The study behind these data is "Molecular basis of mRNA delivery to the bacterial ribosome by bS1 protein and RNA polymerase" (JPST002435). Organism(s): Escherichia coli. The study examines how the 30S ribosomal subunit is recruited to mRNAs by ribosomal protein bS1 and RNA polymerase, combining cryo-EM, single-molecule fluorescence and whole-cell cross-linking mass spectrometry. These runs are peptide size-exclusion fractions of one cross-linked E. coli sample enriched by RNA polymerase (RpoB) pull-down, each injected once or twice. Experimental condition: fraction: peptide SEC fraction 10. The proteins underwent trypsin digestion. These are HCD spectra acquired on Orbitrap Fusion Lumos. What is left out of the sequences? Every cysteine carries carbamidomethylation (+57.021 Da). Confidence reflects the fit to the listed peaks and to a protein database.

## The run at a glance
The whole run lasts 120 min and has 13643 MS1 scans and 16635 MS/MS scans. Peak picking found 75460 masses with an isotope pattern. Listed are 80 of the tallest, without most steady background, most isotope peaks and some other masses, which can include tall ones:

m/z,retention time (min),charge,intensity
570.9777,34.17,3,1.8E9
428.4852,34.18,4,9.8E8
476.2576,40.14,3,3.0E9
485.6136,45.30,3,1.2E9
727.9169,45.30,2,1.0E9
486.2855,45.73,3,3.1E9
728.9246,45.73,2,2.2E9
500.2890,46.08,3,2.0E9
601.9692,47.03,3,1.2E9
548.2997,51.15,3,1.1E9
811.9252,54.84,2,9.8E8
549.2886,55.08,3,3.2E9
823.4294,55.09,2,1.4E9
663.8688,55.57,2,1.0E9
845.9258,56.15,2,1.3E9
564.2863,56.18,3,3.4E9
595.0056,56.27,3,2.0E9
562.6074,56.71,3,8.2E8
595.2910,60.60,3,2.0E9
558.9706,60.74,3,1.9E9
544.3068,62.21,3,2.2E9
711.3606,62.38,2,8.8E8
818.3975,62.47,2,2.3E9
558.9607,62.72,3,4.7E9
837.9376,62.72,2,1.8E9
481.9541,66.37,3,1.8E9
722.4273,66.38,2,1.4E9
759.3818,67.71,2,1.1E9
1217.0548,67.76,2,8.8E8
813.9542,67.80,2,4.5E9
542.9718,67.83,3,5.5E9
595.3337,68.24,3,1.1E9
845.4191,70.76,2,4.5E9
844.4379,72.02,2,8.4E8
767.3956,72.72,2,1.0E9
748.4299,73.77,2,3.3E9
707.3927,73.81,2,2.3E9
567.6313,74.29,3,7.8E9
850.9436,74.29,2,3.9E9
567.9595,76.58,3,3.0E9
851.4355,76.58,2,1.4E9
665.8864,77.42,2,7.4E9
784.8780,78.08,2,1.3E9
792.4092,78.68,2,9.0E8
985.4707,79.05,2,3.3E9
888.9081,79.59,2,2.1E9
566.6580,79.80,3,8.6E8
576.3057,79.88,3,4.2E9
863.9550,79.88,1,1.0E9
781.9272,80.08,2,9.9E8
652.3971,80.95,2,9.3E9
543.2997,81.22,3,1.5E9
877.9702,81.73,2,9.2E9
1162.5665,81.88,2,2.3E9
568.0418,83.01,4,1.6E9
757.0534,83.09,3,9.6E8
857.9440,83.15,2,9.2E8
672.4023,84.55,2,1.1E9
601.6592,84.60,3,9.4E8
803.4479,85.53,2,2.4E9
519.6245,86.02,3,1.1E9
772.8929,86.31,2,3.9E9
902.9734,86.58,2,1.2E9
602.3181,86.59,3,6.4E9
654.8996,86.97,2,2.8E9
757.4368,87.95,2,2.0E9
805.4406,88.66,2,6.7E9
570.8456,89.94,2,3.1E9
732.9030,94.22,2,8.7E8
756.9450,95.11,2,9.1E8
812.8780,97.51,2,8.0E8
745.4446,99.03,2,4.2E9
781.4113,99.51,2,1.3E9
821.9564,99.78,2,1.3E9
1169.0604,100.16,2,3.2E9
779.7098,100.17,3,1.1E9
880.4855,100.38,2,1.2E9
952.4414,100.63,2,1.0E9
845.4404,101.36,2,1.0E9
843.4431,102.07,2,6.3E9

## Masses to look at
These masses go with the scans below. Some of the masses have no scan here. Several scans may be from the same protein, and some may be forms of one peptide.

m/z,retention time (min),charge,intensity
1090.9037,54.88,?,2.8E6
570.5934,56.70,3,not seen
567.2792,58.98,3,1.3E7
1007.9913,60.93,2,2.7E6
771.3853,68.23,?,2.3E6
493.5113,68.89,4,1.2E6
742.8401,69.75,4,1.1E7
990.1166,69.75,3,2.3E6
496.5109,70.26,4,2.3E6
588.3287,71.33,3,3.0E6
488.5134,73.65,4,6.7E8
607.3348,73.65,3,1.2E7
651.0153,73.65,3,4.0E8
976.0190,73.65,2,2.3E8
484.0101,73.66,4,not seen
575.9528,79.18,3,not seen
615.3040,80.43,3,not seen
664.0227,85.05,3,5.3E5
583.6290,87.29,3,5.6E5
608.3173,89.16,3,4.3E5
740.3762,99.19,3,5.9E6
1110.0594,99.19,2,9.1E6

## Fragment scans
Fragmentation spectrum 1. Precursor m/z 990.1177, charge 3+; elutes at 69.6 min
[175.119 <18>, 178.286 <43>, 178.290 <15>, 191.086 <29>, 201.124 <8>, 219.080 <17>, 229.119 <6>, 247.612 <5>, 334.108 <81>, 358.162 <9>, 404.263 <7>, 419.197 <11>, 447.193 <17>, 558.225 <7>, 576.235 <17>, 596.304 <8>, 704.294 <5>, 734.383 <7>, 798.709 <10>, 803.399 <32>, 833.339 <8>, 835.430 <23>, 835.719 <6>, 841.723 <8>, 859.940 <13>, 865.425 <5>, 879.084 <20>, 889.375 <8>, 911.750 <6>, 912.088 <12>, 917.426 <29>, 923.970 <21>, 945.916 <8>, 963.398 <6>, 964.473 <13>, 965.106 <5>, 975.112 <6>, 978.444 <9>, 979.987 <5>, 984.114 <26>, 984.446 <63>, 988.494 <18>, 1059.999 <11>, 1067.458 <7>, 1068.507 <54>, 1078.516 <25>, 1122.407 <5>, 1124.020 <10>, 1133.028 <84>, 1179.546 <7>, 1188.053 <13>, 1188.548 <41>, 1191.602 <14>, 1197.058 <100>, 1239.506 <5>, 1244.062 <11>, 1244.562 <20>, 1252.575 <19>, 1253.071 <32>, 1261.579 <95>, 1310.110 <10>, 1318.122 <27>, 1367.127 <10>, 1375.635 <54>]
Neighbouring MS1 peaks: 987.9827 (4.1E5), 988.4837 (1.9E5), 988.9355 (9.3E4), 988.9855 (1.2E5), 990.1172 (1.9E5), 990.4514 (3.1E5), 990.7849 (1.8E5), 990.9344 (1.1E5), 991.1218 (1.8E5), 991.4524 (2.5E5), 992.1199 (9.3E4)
Best match: SMDLEQECEQLREELNETNSETKR, probability 99%
Fragment matches: 175.12 y1, 191.09 a2, 201.12 int DL-CO, 219.08 b2, 229.12 int DL, 334.11 b3, 358.16 int DLE, 404.26 y3, 419.20 a4, 447.19 b4, 558.23 b5-H2O, 576.24 b5, 596.30 y10 2+, 704.29 b6, 734.38 y6, 803.40 y13 2+, 833.34 b7, 835.43 y7, 859.94 y14 2+, 879.08 y21 3+, 889.38 b14 2+, 917.43 y22 3+, 923.97 y15 2+, 945.92 b15 2+, 964.47 y8, 984.11 prec-H2O 3+, 984.45 prec-NH3 3+, 988.49 y16 2+, 1060.00 y17-NH3 2+, 1067.46 b17 2+, 1068.51 y17 2+, 1078.52 y9, 1122.41 b9, 1124.02 y18-H2O 2+, 1133.03 y18 2+, 1188.05 y19-H2O 2+, 1188.55 y19-NH3 2+, 1191.60 y10, 1197.06 y19 2+, 1252.58 y20-H2O 2+, 1253.07 y20-NH3 2+, 1261.58 y20 2+, 1318.12 y21 2+, 1367.13 y22-NH3 2+, 1375.64 y22 2+

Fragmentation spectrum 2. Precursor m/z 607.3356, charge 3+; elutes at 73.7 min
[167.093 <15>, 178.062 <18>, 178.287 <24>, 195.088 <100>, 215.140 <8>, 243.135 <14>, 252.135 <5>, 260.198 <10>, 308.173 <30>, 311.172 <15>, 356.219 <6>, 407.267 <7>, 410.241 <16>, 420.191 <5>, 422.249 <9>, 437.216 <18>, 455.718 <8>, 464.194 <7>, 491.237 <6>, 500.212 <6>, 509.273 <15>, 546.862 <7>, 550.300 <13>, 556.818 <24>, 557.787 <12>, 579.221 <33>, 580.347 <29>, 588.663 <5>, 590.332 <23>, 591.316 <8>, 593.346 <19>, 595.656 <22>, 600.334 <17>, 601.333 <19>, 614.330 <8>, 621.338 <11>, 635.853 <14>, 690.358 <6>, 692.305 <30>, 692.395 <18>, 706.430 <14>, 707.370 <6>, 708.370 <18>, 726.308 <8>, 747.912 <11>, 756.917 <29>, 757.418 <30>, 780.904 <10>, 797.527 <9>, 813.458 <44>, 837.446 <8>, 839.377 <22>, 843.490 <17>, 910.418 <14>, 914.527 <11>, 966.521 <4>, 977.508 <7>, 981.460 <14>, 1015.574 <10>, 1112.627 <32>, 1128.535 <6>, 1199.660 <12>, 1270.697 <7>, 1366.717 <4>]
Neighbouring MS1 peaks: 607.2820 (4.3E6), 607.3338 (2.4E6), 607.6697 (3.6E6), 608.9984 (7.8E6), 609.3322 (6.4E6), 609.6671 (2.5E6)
Best match: GHIELASPTAHIWFLK, probability 99%
Fragment matches: 167.09 a2, 195.09 b2, 215.14 int IE-CO, 243.14 int IE, 260.20 y2, 308.17 b3, 311.17 b6 2+, 356.22 int IEL, 407.27 y3, 422.25 y6 2+, 437.22 b4, 550.30 b5, 556.82 y9 2+, 557.79 b11 2+, 593.35 y4, 600.33 y10 2+, 601.33 prec-H2O 3+, 614.33 b12 2+, 621.34 b6, 635.85 y11 2+, 690.36 b7-H2O, 692.40 y12 2+, 706.43 y5, 707.37 b13 2+, 708.37 b7, 747.91 y13-H2O 2+, 756.92 y13 2+, 757.42 y13 2+ isotope, 780.90 b14 2+, 813.46 y14 2+, 837.45 b15 2+, 843.49 y6, 914.53 y7, 977.51 b10, 1015.57 y8, 1112.63 y9, 1199.66 y10, 1270.70 y11

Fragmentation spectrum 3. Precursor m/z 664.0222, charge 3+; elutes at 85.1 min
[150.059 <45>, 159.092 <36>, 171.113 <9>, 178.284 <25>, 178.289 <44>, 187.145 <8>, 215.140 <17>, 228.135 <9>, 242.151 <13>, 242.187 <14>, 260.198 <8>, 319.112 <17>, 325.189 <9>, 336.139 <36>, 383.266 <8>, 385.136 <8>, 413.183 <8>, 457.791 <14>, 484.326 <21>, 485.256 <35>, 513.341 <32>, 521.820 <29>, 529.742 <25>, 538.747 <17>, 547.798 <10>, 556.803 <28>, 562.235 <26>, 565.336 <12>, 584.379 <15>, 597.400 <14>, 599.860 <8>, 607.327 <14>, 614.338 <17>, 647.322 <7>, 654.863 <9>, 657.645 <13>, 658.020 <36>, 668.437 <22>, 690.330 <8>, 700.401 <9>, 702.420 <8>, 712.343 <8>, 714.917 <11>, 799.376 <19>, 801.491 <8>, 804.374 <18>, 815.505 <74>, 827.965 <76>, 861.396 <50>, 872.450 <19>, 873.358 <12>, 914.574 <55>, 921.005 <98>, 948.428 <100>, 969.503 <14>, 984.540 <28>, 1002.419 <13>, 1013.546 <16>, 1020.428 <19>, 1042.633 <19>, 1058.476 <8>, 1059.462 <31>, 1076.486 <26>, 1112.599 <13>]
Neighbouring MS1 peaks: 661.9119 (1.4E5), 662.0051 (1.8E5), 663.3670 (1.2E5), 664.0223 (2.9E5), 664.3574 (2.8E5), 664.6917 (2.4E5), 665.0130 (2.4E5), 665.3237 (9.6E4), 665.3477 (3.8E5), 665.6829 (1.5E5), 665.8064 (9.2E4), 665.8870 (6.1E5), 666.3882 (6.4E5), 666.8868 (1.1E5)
Best match: IKLLEAFVQSGNKPEWM, probability 99%
Fragment matches: 150.06 y1, 159.09 Imm-W, 228.14 int VQ, 242.19 b2, 336.14 y2, 413.18 int PEW, 457.79 b8 2+, 521.82 b9 2+, 529.74 y9-H2O 2+, 538.75 y9 2+, 562.24 y4, 565.34 b10 2+, 597.40 b5, 658.02 prec-H2O 3+, 668.44 b6, 690.33 y5, 714.92 b13 2+, 804.37 y6, 815.51 b7, 827.97 b15 2+, 861.40 y7, 914.57 b8, 921.01 b16 2+, 948.43 y8, 1042.63 b9, 1058.48 y9-H2O, 1059.46 y9-NH3, 1076.49 y9

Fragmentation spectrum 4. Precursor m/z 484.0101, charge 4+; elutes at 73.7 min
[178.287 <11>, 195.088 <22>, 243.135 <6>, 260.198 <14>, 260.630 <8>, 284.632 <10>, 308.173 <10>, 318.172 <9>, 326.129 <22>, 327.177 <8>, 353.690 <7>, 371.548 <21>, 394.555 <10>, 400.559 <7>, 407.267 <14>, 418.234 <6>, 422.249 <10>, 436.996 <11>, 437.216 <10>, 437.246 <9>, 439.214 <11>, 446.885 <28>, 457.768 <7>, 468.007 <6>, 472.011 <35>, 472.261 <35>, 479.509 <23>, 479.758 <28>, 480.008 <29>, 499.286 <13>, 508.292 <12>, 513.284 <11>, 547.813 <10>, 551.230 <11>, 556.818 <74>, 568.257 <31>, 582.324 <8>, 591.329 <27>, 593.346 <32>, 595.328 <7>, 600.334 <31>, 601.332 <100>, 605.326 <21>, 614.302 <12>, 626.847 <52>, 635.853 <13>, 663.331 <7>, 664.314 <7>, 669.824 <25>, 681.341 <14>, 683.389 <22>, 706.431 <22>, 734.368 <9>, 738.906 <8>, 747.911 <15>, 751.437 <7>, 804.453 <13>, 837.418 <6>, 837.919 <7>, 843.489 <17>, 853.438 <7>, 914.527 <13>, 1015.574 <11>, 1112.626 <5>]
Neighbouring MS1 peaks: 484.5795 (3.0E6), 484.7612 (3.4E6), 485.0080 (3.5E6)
Relative to scan 2, this peptide measures about 113.03 Da heavier. Recurring here: that scan's y4, y5, y6, y6 2+, y7, y8, y9 and y9 2+. Moved by the same mass, divided by the ion's charge: that scan's b11 2+ to 614.30 (b12 2+ here), b14 2+ to 837.42 (b15 2+ here).
Best match: MGHIELAS[Dehydrated]PTAHIWFLK, probability 80% or none of these, probability 20%
Fragment matches: 195.09 int GH, 243.14 int IE, 260.20 y2, 284.63 b5 2+, 308.17 int GHI, 326.13 b3, 371.55 y9 3+, 394.56 y10 3+, 407.27 y3, 418.23 y11 3+, 422.25 y6 2+, 437.00 y15 4+, 437.22 int GHIE, 437.25 y15 4+ isotope, 439.21 b4, 457.77 y7 2+, 479.51 prec-H2O 4+, 479.76 prec-NH3 4+, 480.01 prec-NH3 4+ isotope, 499.29 y8-H2O 2+, 508.29 y8 2+, 547.81 y9-H2O 2+, 556.82 y9 2+, 568.26 b5, 582.32 y15 3+, 591.33 y10 2+, 593.35 y4, 601.33 y16 3+, 614.30 b12 2+, 626.85 y11 2+, 663.33 b6-H2O, 681.34 b6, 683.39 y12 2+, 706.43 y5, 734.37 b7-H2O, 738.91 y13-H2O 2+, 747.91 y13 2+, 804.45 y14 2+, 837.42 b15 2+, 837.92 b15 2+ isotope, 843.49 y6, 914.53 y7, 1015.57 y8, 1112.63 y9

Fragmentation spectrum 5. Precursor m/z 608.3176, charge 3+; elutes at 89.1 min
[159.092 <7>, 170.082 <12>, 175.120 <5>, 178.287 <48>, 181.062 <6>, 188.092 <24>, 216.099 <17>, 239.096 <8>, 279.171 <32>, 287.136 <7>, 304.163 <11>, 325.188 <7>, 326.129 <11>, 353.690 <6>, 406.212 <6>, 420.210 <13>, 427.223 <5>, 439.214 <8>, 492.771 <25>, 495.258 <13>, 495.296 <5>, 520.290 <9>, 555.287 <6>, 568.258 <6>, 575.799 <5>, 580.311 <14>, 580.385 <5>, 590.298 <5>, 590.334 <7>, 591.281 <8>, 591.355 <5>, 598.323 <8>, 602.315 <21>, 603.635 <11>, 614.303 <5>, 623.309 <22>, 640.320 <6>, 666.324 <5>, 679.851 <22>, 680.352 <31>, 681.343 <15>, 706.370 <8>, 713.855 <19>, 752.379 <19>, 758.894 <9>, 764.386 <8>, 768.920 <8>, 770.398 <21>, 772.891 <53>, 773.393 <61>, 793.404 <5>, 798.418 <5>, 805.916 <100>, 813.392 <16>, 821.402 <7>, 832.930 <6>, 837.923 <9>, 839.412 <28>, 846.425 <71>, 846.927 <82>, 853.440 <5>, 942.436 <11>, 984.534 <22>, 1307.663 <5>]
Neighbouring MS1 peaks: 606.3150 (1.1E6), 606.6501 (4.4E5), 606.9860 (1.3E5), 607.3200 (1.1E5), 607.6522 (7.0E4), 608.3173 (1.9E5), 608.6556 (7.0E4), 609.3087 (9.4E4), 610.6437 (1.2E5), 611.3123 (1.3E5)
Best match: MGHIELASPTAHIWFL, probability 99%
Fragment matches: 159.09 Imm-W, 279.17 y2, 326.13 b3, 420.21 b8 2+, 439.21 b4, 492.77 y8 2+, 520.29 int PTAHI, 568.26 b5, 602.32 prec-H2O 3+, 614.30 b12-H2O 2+, 623.31 b12 2+, 679.85 b13 2+, 680.35 b13 2+ isotope, 681.34 b6, 706.37 int PTAHIW, 752.38 b7, 772.89 b14 2+, 773.39 b14 2+ isotope, 821.40 b8-H2O, 839.41 b8, 846.43 b15 2+, 846.93 b15 2+ isotope, 984.53 y8

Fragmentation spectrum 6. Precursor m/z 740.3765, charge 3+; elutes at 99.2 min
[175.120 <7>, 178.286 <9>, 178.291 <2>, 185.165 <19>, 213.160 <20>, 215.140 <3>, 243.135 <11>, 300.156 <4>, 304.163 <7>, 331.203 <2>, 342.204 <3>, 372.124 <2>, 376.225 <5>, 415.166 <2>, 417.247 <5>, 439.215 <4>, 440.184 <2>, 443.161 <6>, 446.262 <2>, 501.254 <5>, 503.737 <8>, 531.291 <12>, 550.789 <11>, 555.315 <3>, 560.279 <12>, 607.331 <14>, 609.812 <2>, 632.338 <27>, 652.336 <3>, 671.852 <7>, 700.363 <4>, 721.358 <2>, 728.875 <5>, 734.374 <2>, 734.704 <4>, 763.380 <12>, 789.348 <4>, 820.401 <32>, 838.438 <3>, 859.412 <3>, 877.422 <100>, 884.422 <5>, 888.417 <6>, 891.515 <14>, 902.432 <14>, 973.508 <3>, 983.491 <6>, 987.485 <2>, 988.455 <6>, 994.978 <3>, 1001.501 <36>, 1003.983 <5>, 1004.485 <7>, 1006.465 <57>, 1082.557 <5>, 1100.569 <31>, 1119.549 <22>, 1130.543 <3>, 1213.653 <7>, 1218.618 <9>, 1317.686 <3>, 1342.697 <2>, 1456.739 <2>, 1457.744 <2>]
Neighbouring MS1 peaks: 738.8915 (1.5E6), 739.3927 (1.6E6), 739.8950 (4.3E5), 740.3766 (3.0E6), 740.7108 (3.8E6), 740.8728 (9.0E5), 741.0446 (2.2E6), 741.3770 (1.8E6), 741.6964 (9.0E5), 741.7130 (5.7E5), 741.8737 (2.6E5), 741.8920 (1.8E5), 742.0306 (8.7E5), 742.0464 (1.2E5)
Best match: VLYFESYVVIEGGMTNLER, probability 99%
Fragment matches: 175.12 y1, 185.17 a2, 213.16 b2, 215.14 int IE-CO, 243.14 int IE, 300.16 int IEG, 304.16 y2, 342.20 int VIE, 376.23 b3, 417.25 y3, 439.22 y8 2+, 440.18 int YFE, 503.74 y9 2+, 531.29 y4, 560.28 y10 2+, 609.81 y11 2+, 632.34 y5, 652.34 b5, 721.36 b6-H2O, 734.37 prec-H2O 3+, 734.70 prec-NH3 3+, 763.38 y6, 820.40 y7, 859.41 y8-H2O, 877.42 y8, 884.42 b7-H2O, 902.43 b7, 973.51 a8, 983.49 b8-H2O, 988.46 y9-H2O, 994.98 y17-H2O 2+, 1001.50 b8, 1003.98 y17 2+, 1004.49 y17 2+ isotope, 1006.47 y9, 1082.56 b9-H2O, 1100.57 b9, 1119.55 y10, 1213.65 b10, 1218.62 y11, 1317.69 y12, 1342.70 b11, 1456.74 b13, 1457.74 b13 isotope

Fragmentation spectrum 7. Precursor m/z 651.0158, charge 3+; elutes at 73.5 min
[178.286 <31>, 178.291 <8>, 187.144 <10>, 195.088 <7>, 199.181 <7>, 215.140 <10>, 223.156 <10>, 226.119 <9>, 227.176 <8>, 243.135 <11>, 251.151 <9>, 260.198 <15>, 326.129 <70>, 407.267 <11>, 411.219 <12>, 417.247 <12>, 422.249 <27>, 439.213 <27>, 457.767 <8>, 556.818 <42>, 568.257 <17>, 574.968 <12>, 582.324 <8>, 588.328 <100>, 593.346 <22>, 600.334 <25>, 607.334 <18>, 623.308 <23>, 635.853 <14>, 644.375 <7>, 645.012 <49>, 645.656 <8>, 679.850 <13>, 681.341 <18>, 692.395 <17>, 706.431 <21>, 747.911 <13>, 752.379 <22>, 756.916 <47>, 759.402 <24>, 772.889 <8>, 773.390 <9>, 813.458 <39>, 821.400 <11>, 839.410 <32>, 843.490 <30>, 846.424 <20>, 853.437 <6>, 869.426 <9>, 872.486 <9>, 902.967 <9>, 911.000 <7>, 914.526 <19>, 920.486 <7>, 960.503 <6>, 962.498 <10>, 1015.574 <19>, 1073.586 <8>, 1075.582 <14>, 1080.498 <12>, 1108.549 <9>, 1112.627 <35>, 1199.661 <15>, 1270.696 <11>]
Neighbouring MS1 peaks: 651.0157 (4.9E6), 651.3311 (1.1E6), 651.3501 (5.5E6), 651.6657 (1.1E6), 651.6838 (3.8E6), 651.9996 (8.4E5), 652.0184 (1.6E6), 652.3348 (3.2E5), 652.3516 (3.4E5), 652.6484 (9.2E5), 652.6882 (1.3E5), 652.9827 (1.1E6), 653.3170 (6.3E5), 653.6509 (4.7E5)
Compared with scan 5, the neutral mass is about 128.09 Da heavier. Shared peaks include scan 5's b5, b6, b7, b8, b12 2+, b13 2+, b14 2+ and b15 2+. Moved by the same mass, divided by the ion's charge: that scan's y2 to 407.27 (y3 here), y8 to 1112.63 (y9 here), y8 2+ to 556.82 (y9 2+ here).
Best match: MGHIELASPTAHIWFLK, probability 99%
Fragment matches: 195.09 int GH, 215.14 int IE-CO, 223.16 int HI-CO, 243.14 int IE, 251.15 int HI, 260.20 y2, 326.13 b3, 407.27 y3, 411.22 a4, 422.25 y6 2+, 439.21 b4, 457.77 y7 2+, 556.82 y9 2+, 568.26 b5, 588.33 y15 3+, 593.35 y4, 600.33 y10 2+, 607.33 y16 3+, 623.31 b12 2+, 635.85 y11 2+, 645.01 prec-H2O 3+, 679.85 b13 2+, 681.34 b6, 692.40 y12 2+, 706.43 y5, 747.91 y13-H2O 2+, 752.38 b7, 756.92 y13 2+, 772.89 b14 2+, 773.39 b14 2+ isotope, 813.46 y14 2+, 821.40 b8-H2O, 839.41 b8, 843.49 y6, 846.42 b15 2+, 902.97 b16 2+, 914.53 y7, 1015.57 y8, 1108.55 b11, 1112.63 y9, 1199.66 y10, 1270.70 y11

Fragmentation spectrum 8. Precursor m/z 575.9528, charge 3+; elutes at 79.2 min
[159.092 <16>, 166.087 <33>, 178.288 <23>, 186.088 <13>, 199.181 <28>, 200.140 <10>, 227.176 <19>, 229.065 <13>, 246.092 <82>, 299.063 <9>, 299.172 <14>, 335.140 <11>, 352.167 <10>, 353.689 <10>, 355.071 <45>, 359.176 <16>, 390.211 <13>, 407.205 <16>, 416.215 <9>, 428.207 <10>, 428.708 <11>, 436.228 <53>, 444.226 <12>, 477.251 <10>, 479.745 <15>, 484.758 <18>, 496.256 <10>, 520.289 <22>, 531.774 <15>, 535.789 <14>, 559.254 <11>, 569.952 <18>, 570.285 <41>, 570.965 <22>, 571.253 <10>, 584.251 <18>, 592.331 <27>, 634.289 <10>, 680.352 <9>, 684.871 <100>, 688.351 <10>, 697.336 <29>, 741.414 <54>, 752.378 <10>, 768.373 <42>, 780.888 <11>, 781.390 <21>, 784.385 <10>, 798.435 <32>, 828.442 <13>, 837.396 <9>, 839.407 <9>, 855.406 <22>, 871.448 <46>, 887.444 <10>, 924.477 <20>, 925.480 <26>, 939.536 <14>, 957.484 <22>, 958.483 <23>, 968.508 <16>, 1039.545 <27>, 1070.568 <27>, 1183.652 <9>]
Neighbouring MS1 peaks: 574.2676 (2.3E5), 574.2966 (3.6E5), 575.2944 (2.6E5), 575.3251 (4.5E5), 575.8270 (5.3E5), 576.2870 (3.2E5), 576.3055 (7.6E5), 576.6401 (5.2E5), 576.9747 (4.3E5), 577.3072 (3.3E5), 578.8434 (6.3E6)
Best match: M[Oxidation]GHIELASPTAHIWF, probability 70% or MGH[Oxidation]IELASPTAHIWF, probability 5% or none of these, probability 25%
The peaks do not settle the modification site.
Fragment matches (best match): 159.09 Imm-W, 166.09 y1, 352.17 y2, 407.21 int PTAH, 428.21 b8 2+, 428.71 b8 2+ isotope, 436.23 y7 2+, 479.75 y8 2+, 520.29 int PTAHI, 569.95 prec-H2O 3+, 584.25 b5, 697.34 b6, 768.37 b7, 780.89 b14 2+, 837.40 b8-H2O, 855.41 b8, 871.45 y7, 958.48 y8

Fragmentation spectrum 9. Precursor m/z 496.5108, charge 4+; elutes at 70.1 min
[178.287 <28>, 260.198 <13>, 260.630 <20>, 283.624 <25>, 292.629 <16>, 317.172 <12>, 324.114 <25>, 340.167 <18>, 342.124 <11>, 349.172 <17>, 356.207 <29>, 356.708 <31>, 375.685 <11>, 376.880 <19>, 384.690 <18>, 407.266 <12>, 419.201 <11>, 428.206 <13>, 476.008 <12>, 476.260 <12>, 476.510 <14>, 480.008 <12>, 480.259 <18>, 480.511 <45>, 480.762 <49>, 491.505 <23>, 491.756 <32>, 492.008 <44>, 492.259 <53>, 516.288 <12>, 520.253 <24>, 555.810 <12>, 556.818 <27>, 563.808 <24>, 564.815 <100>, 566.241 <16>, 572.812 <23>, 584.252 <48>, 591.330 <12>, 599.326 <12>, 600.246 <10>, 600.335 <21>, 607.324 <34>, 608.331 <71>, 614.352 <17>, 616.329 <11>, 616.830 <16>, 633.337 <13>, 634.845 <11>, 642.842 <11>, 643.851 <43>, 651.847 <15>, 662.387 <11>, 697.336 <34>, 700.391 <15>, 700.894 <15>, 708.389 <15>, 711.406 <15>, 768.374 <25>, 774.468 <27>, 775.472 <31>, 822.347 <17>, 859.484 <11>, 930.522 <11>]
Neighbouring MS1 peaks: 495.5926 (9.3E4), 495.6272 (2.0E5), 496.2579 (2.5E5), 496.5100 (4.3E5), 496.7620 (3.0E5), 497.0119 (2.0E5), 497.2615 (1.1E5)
Best match: M[Oxidation]GHIELASPTAHIW[Oxidation]FLK, probability 65% or M[Oxidation]GHIELASPTAH[Oxidation]IWFLK, probability 10% or none of these, probability 25%
The peaks do not settle the modification site.
Fragment matches (best match): 260.20 y2, 283.62 b5-H2O 2+, 292.63 b5 2+, 324.11 b3-H2O, 340.17 b6-H2O 2+, 342.12 b3, 349.17 b6 2+, 375.69 b7-H2O 2+, 376.88 y9 3+, 384.69 b7 2+, 407.27 y3, 419.20 b8-H2O 2+, 428.21 b8 2+, 480.51 prec-CH4SO 4+, 480.76 prec-CH4SO 4+ isotope, 492.01 prec-H2O 4+, 492.26 prec-NH3 4+, 516.29 y8 2+, 520.25 b5-CH4SO, 555.81 y9-H2O 2+, 564.82 y9 2+, 566.24 b5-H2O, 584.25 b5, 591.33 y4-H2O, 599.33 y10-H2O 2+, 608.33 y10 2+, 633.34 b6-CH4SO, 634.85 y11-H2O 2+, 643.85 y11 2+, 697.34 b6, 700.39 y12 2+, 700.89 y12 2+ isotope, 768.37 b7, 859.48 y6, 930.52 y7

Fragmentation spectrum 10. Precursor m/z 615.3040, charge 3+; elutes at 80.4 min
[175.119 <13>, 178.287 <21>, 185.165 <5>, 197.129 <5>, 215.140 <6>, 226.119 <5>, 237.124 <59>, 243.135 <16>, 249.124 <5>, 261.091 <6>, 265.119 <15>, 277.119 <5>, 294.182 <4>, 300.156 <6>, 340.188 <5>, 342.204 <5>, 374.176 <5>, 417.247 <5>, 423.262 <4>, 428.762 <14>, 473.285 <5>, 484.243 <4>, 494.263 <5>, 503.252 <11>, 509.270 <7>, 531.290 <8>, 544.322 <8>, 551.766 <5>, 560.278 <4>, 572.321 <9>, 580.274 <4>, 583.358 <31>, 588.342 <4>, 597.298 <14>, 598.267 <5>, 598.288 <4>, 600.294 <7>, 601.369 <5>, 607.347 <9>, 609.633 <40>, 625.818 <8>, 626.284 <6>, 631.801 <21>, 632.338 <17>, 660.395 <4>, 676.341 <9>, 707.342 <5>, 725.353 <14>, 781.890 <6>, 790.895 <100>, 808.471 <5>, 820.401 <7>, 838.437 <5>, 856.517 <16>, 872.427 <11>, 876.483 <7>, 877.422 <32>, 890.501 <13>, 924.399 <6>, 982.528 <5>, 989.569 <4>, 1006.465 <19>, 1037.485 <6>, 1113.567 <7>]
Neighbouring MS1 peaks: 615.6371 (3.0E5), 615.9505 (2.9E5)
Relative to scan 6, the neutral mass is about 375.22 Da lighter. Shared peaks include scan 6's y1, y3, y4, y5, y7, y8, y9 and y10 2+. Moved by the same mass: scan 6's b5 to 277.12 (b2 here), b8 to 626.28 (b5 here), b9 to 725.35 (b6 here), b10 to 838.44 (b7 here).
Best match: FESYVVIEGGMTNLER, probability 99%
Fragment matches: 175.12 y1, 249.12 a2, 277.12 b2, 300.16 int IEG, 342.20 int VIE, 417.25 y3, 531.29 y4, 551.77 y10-NH3 2+, 560.28 y10 2+, 598.29 a5, 609.63 prec-NH3 3+, 626.28 b5, 632.34 y5, 707.34 b6-H2O, 725.35 b6, 820.40 y7, 838.44 b7, 877.42 y8, 1006.47 y9

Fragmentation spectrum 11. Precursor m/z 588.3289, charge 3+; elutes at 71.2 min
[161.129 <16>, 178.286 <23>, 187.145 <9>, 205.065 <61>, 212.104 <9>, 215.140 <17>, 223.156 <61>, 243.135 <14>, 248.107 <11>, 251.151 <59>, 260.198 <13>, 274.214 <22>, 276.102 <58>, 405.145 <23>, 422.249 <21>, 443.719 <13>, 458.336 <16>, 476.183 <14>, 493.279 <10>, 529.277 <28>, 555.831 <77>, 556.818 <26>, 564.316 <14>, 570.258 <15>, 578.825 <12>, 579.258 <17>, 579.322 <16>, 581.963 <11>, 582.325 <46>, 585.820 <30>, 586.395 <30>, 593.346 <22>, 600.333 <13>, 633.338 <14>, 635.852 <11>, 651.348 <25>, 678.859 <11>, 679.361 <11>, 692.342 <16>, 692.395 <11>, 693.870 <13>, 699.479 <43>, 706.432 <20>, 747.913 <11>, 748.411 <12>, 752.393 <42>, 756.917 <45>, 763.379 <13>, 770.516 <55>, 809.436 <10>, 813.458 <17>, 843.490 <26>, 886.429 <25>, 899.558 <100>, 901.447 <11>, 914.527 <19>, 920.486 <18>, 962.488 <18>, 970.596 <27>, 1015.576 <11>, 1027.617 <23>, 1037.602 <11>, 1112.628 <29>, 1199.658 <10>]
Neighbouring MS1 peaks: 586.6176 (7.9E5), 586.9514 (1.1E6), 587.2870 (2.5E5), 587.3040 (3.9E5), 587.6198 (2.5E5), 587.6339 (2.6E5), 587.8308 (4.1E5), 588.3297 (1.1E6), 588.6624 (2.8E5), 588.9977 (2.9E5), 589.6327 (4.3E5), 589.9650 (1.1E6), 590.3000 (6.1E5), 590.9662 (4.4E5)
Compared with scan 2, this peptide measures about 57.02 Da lighter. Shared peaks include scan 2's y9, y9 2+, y10, y10 2+, y11 2+, y12 2+, y13 2+ and y14 2+. Shifted by that mass: scan 2's b3 to 251.15 (b2 here), b5 to 493.28 (b4 here), b6 to 564.32 (b5 here), b7 to 651.35 (b6 here), b10 to 920.49 (b9 here).
Best match: HIELASPTAHIWFLK, probability 99%
Fragment matches: 215.14 int IE-CO, 223.16 a2, 243.14 int IE, 251.15 b2, 260.20 y2, 422.25 y6 2+, 493.28 b4, 529.28 b10 2+, 556.82 y9 2+, 564.32 b5, 582.33 prec-H2O 3+, 585.82 b11 2+, 593.35 y4, 600.33 y10 2+, 633.34 b6-H2O, 635.85 y11 2+, 651.35 b6, 678.86 b12 2+, 679.36 b12 2+ isotope, 692.40 y12 2+, 706.43 y5, 747.91 y13-H2O 2+, 748.41 y13-H2O 2+ isotope, 752.39 b13 2+, 756.92 y13 2+, 813.46 y14 2+, 843.49 y6, 914.53 y7, 920.49 b9, 1015.58 y8, 1112.63 y9, 1199.66 y10

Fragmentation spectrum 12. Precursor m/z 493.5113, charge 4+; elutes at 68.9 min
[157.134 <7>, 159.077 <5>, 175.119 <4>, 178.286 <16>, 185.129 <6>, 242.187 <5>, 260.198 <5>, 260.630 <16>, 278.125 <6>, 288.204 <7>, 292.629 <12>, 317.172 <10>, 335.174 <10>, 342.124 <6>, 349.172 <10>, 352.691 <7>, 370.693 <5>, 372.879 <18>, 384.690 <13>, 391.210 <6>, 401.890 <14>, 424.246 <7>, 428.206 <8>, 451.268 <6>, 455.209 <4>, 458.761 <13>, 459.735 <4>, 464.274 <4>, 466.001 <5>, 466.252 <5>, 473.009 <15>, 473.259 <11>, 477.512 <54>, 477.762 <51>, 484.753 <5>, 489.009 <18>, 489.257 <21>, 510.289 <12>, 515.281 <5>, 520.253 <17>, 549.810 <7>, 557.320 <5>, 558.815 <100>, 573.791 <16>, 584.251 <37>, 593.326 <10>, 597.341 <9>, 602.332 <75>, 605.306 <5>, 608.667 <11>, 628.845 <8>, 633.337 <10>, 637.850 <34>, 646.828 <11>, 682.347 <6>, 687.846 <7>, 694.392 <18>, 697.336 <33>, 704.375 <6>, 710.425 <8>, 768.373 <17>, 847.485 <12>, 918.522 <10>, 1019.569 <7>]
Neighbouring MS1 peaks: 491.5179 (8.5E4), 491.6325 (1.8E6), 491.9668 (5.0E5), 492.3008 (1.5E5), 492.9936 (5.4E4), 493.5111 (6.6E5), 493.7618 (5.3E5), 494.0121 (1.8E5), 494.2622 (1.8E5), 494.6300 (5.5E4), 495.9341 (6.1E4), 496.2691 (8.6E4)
Best match: M[Oxidation]GHIELASPTAHIW[Trp->Kynurenin]FLK, probability 85% or none of these, probability 15%
Fragment matches: 157.13 int LA-CO, 159.08 int AS, 185.13 int LA, 242.19 y2-H2O, 260.20 y2, 278.13 b3-CH4SO, 292.63 b5 2+, 342.12 b3, 349.17 b6 2+, 372.88 y9 3+, 384.69 b7 2+, 391.21 b4-CH4SO, 401.89 y10 3+, 424.25 y6 2+, 428.21 b8 2+, 455.21 b4, 477.51 prec-CH4SO 4+, 477.76 prec-CH4SO 4+ isotope, 489.01 prec-H2O 4+, 489.26 prec-NH3 4+, 510.29 y8 2+, 520.25 b5-CH4SO, 549.81 y9-H2O 2+, 558.82 y9 2+, 584.25 b5, 593.33 y10-H2O 2+, 597.34 y4, 602.33 y10 2+, 608.67 y16 3+, 628.85 y11-H2O 2+, 633.34 b6-CH4SO, 637.85 y11 2+, 687.85 b13 2+, 694.39 y12 2+, 697.34 b6, 704.38 b7-CH4SO, 710.43 y5, 768.37 b7, 847.49 y6, 918.52 y7, 1019.57 y8

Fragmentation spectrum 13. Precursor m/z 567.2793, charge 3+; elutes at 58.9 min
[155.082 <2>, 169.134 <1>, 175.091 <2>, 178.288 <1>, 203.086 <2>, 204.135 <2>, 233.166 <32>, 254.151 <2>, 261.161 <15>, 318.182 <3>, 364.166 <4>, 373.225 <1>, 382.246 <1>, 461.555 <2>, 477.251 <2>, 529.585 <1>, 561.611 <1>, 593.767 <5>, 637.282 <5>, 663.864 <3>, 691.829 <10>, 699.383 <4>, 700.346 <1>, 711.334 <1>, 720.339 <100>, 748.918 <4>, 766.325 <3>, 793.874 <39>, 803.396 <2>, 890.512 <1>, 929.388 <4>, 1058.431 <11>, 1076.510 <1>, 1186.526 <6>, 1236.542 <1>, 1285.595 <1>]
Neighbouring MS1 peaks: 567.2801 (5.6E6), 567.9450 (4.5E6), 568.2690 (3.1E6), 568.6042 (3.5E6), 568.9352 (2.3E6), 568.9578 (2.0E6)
Best match: not identified

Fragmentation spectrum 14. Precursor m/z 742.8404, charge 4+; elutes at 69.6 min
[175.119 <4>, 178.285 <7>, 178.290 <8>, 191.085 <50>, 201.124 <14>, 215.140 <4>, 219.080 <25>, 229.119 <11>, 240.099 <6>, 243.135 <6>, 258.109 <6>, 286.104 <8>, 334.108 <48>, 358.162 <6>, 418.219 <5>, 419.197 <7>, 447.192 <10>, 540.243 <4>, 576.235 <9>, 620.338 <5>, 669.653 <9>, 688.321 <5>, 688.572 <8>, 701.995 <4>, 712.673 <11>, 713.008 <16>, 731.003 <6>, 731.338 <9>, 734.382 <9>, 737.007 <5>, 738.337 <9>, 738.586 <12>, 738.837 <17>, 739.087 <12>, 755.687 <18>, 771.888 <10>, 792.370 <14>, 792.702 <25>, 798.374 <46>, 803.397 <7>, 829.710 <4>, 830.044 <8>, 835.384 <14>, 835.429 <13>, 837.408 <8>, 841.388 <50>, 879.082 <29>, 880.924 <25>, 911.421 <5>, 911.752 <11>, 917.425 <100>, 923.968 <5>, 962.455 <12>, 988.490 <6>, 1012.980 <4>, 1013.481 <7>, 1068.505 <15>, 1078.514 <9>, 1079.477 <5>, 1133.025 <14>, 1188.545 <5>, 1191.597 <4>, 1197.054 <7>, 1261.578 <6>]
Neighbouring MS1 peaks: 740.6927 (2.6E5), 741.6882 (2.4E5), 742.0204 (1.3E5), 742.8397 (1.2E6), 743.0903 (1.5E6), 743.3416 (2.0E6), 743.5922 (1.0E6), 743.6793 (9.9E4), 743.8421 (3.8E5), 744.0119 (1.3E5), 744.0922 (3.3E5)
Same neutral mass as scan 1, in a different charge state and at about the same time. The peaks in common include scan 1's y15 2+, y16 2+, y17 2+, y18 2+, y19 2+, y20 2+, y21 3+ and y22 3+.
Best match: SMDLEQECEQLREELNETNSETKR, probability 99%
Fragment matches: 175.12 y1, 191.09 a2, 201.12 int DL-CO, 215.14 int LE-CO, 219.08 b2, 229.12 int DL, 240.10 int EQ-H2O, 243.14 int LE, 258.11 int EQ, 334.11 b3, 358.16 int DLE, 418.22 y7 2+, 419.20 a4, 447.19 b4, 576.24 b5, 620.34 y5, 688.32 y22 4+, 688.57 y22 4+ isotope, 712.67 y17 3+, 713.01 y17 3+ isotope, 734.38 y6, 738.34 prec-H2O 4+, 738.59 prec-NH3 4+, 738.84 prec-NH3 4+ isotope, 739.09 prec-NH3 4+ 2nd isotope, 755.69 y18 3+, 798.37 y19 3+, 803.40 y13 2+, 835.43 y7, 841.39 y20 3+, 879.08 y21 3+, 917.43 y22 3+, 923.97 y15 2+, 988.49 y16 2+, 1068.51 y17 2+, 1078.51 y9, 1133.03 y18 2+, 1188.55 y19-NH3 2+, 1191.60 y10, 1197.05 y19 2+, 1261.58 y20 2+

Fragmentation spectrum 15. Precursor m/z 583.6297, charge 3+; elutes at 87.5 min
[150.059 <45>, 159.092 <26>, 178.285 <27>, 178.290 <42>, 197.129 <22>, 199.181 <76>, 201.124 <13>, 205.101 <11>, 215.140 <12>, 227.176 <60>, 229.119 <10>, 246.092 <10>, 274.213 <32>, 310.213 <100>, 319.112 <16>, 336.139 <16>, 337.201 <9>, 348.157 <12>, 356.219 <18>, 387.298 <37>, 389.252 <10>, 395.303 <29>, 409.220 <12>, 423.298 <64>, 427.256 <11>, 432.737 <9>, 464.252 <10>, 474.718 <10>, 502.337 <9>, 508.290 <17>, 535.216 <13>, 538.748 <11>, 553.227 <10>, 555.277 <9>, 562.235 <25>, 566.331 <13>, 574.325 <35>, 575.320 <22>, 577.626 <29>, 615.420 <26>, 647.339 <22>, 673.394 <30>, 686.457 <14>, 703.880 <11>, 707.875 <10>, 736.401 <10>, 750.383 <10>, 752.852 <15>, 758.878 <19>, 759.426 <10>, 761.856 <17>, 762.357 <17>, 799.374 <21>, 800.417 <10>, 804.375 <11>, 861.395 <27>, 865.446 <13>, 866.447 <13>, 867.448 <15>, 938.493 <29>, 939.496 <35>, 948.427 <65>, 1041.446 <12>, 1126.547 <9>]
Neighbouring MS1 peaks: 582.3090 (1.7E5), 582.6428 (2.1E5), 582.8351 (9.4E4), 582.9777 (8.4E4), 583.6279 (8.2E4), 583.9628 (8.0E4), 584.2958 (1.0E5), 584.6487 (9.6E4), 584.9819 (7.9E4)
Compared with scan 3, this peptide measures about 241.18 Da lighter. The peaks in common include scan 3's y1, y2, y4, y6, y7, y8 and y9 2+. Moved by the same mass, divided by the ion's charge: that scan's b5 to 356.22 (b3 here), b6 to 427.26 (b4 here), b7 to 574.33 (b5 here), b8 to 673.39 (b6 here), b16 2+ to 800.42 (b14 2+ here).
Best match: LLEAFVQSGNKPEWM, probability 99%
Fragment matches: 150.06 y1, 159.09 Imm-W, 199.18 a2, 227.18 b2, 336.14 y2, 348.16 int EAF, 356.22 b3, 427.26 b4, 474.72 y8 2+, 538.75 y9 2+, 562.24 y4, 574.33 b5, 577.63 prec-H2O 3+, 673.39 b6, 752.85 y13-H2O 2+, 761.86 y13 2+, 762.36 y13 2+ isotope, 800.42 b14 2+, 804.38 y6, 861.40 y7, 948.43 y8

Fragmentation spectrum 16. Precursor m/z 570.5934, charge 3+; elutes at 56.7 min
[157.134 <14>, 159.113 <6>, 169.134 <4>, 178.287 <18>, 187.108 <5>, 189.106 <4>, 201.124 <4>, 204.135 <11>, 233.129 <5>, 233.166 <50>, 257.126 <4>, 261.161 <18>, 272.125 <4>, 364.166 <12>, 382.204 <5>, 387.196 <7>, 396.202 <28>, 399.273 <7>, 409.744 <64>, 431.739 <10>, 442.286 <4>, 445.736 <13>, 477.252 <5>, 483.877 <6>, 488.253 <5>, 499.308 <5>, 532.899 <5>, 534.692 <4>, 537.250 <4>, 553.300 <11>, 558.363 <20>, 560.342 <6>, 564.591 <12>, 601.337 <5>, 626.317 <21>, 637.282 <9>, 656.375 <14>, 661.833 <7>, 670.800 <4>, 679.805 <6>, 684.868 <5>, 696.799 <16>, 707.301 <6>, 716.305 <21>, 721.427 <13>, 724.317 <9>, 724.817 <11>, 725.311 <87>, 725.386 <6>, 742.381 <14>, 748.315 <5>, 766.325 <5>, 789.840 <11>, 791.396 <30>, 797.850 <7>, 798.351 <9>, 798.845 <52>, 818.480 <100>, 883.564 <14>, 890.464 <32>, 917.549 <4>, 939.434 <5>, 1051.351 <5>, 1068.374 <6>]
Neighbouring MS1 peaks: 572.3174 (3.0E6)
Best match: IFGPVKDYECLCGK with an aluminium ion in place of three protons (+23.958 Da) (unlocalised), probability 90%
Fragment matches: 187.11 y2-NH3, 204.14 y2, 233.17 a2, 261.16 b2, 364.17 y3, 477.25 y4, 483.88 y12 3+, 532.90 y13 3+, 534.69 y8 2+, 537.25 b9 2+, 564.59 prec-H2O 3+, 637.28 y5, 696.80 y11 2+, 716.31 y12-H2O 2+, 725.31 y12 2+, 748.32 y6-H2O, 766.33 y6, 789.84 y13-H2O 2+, 798.85 y13 2+, 1051.35 y8-NH3, 1068.37 y8

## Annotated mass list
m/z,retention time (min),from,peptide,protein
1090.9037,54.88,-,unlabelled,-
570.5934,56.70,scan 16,"IFGPVKDYECLCGK, carrying an aluminium ion in place of three protons (+23.958 Da) at an undetermined site",rpoC
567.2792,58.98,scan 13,unlabelled,-
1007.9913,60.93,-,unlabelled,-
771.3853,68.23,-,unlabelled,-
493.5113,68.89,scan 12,M[Oxidation]GHIELASPTAHIW[Trp->Kynurenin]FLK,rpoC
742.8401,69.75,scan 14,SMDLEQECEQLREELNETNSETKR,rpoC
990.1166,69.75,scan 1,SMDLEQECEQLREELNETNSETKR,rpoC
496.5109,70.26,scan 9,M[Oxidation]GHIELASPTAHIW[Oxidation]FLK (uncertain),"rpoC, if the peptide is right"
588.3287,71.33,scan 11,HIELASPTAHIWFLK,rpoC
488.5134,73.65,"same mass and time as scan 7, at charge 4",MGHIELASPTAHIWFLK,rpoC
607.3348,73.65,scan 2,GHIELASPTAHIWFLK,rpoC
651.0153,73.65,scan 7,MGHIELASPTAHIWFLK,rpoC
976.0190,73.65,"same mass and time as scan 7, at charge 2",MGHIELASPTAHIWFLK,rpoC
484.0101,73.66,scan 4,MGHIELAS[Dehydrated]PTAHIWFLK (uncertain),"rpoC, if the peptide is right"
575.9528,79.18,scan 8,M[Oxidation]GHIELASPTAHIWF (uncertain),"rpoC, if the peptide is right"
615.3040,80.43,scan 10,FESYVVIEGGMTNLER,rpoC
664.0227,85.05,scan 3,IKLLEAFVQSGNKPEWM,rpoC
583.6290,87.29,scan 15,LLEAFVQSGNKPEWM,rpoC
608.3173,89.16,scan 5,MGHIELASPTAHIWFL,rpoC
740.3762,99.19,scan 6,VLYFESYVVIEGGMTNLER,rpoC
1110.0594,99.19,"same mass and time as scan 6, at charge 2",VLYFESYVVIEGGMTNLER,rpoC

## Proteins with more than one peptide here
- Scans 1, 2, 3, 5, 6, 7, 10, 11, 12, 14, 15 and 16: 10 peptides of DNA-directed RNA polymerase subunit beta' (rpoC, P0A8T8). These scans cover residues 61-74, 102-118, 138-156, 191-214 and 221-237 of its 1407 residues. Scans 4, 8 and 9 may belong here too.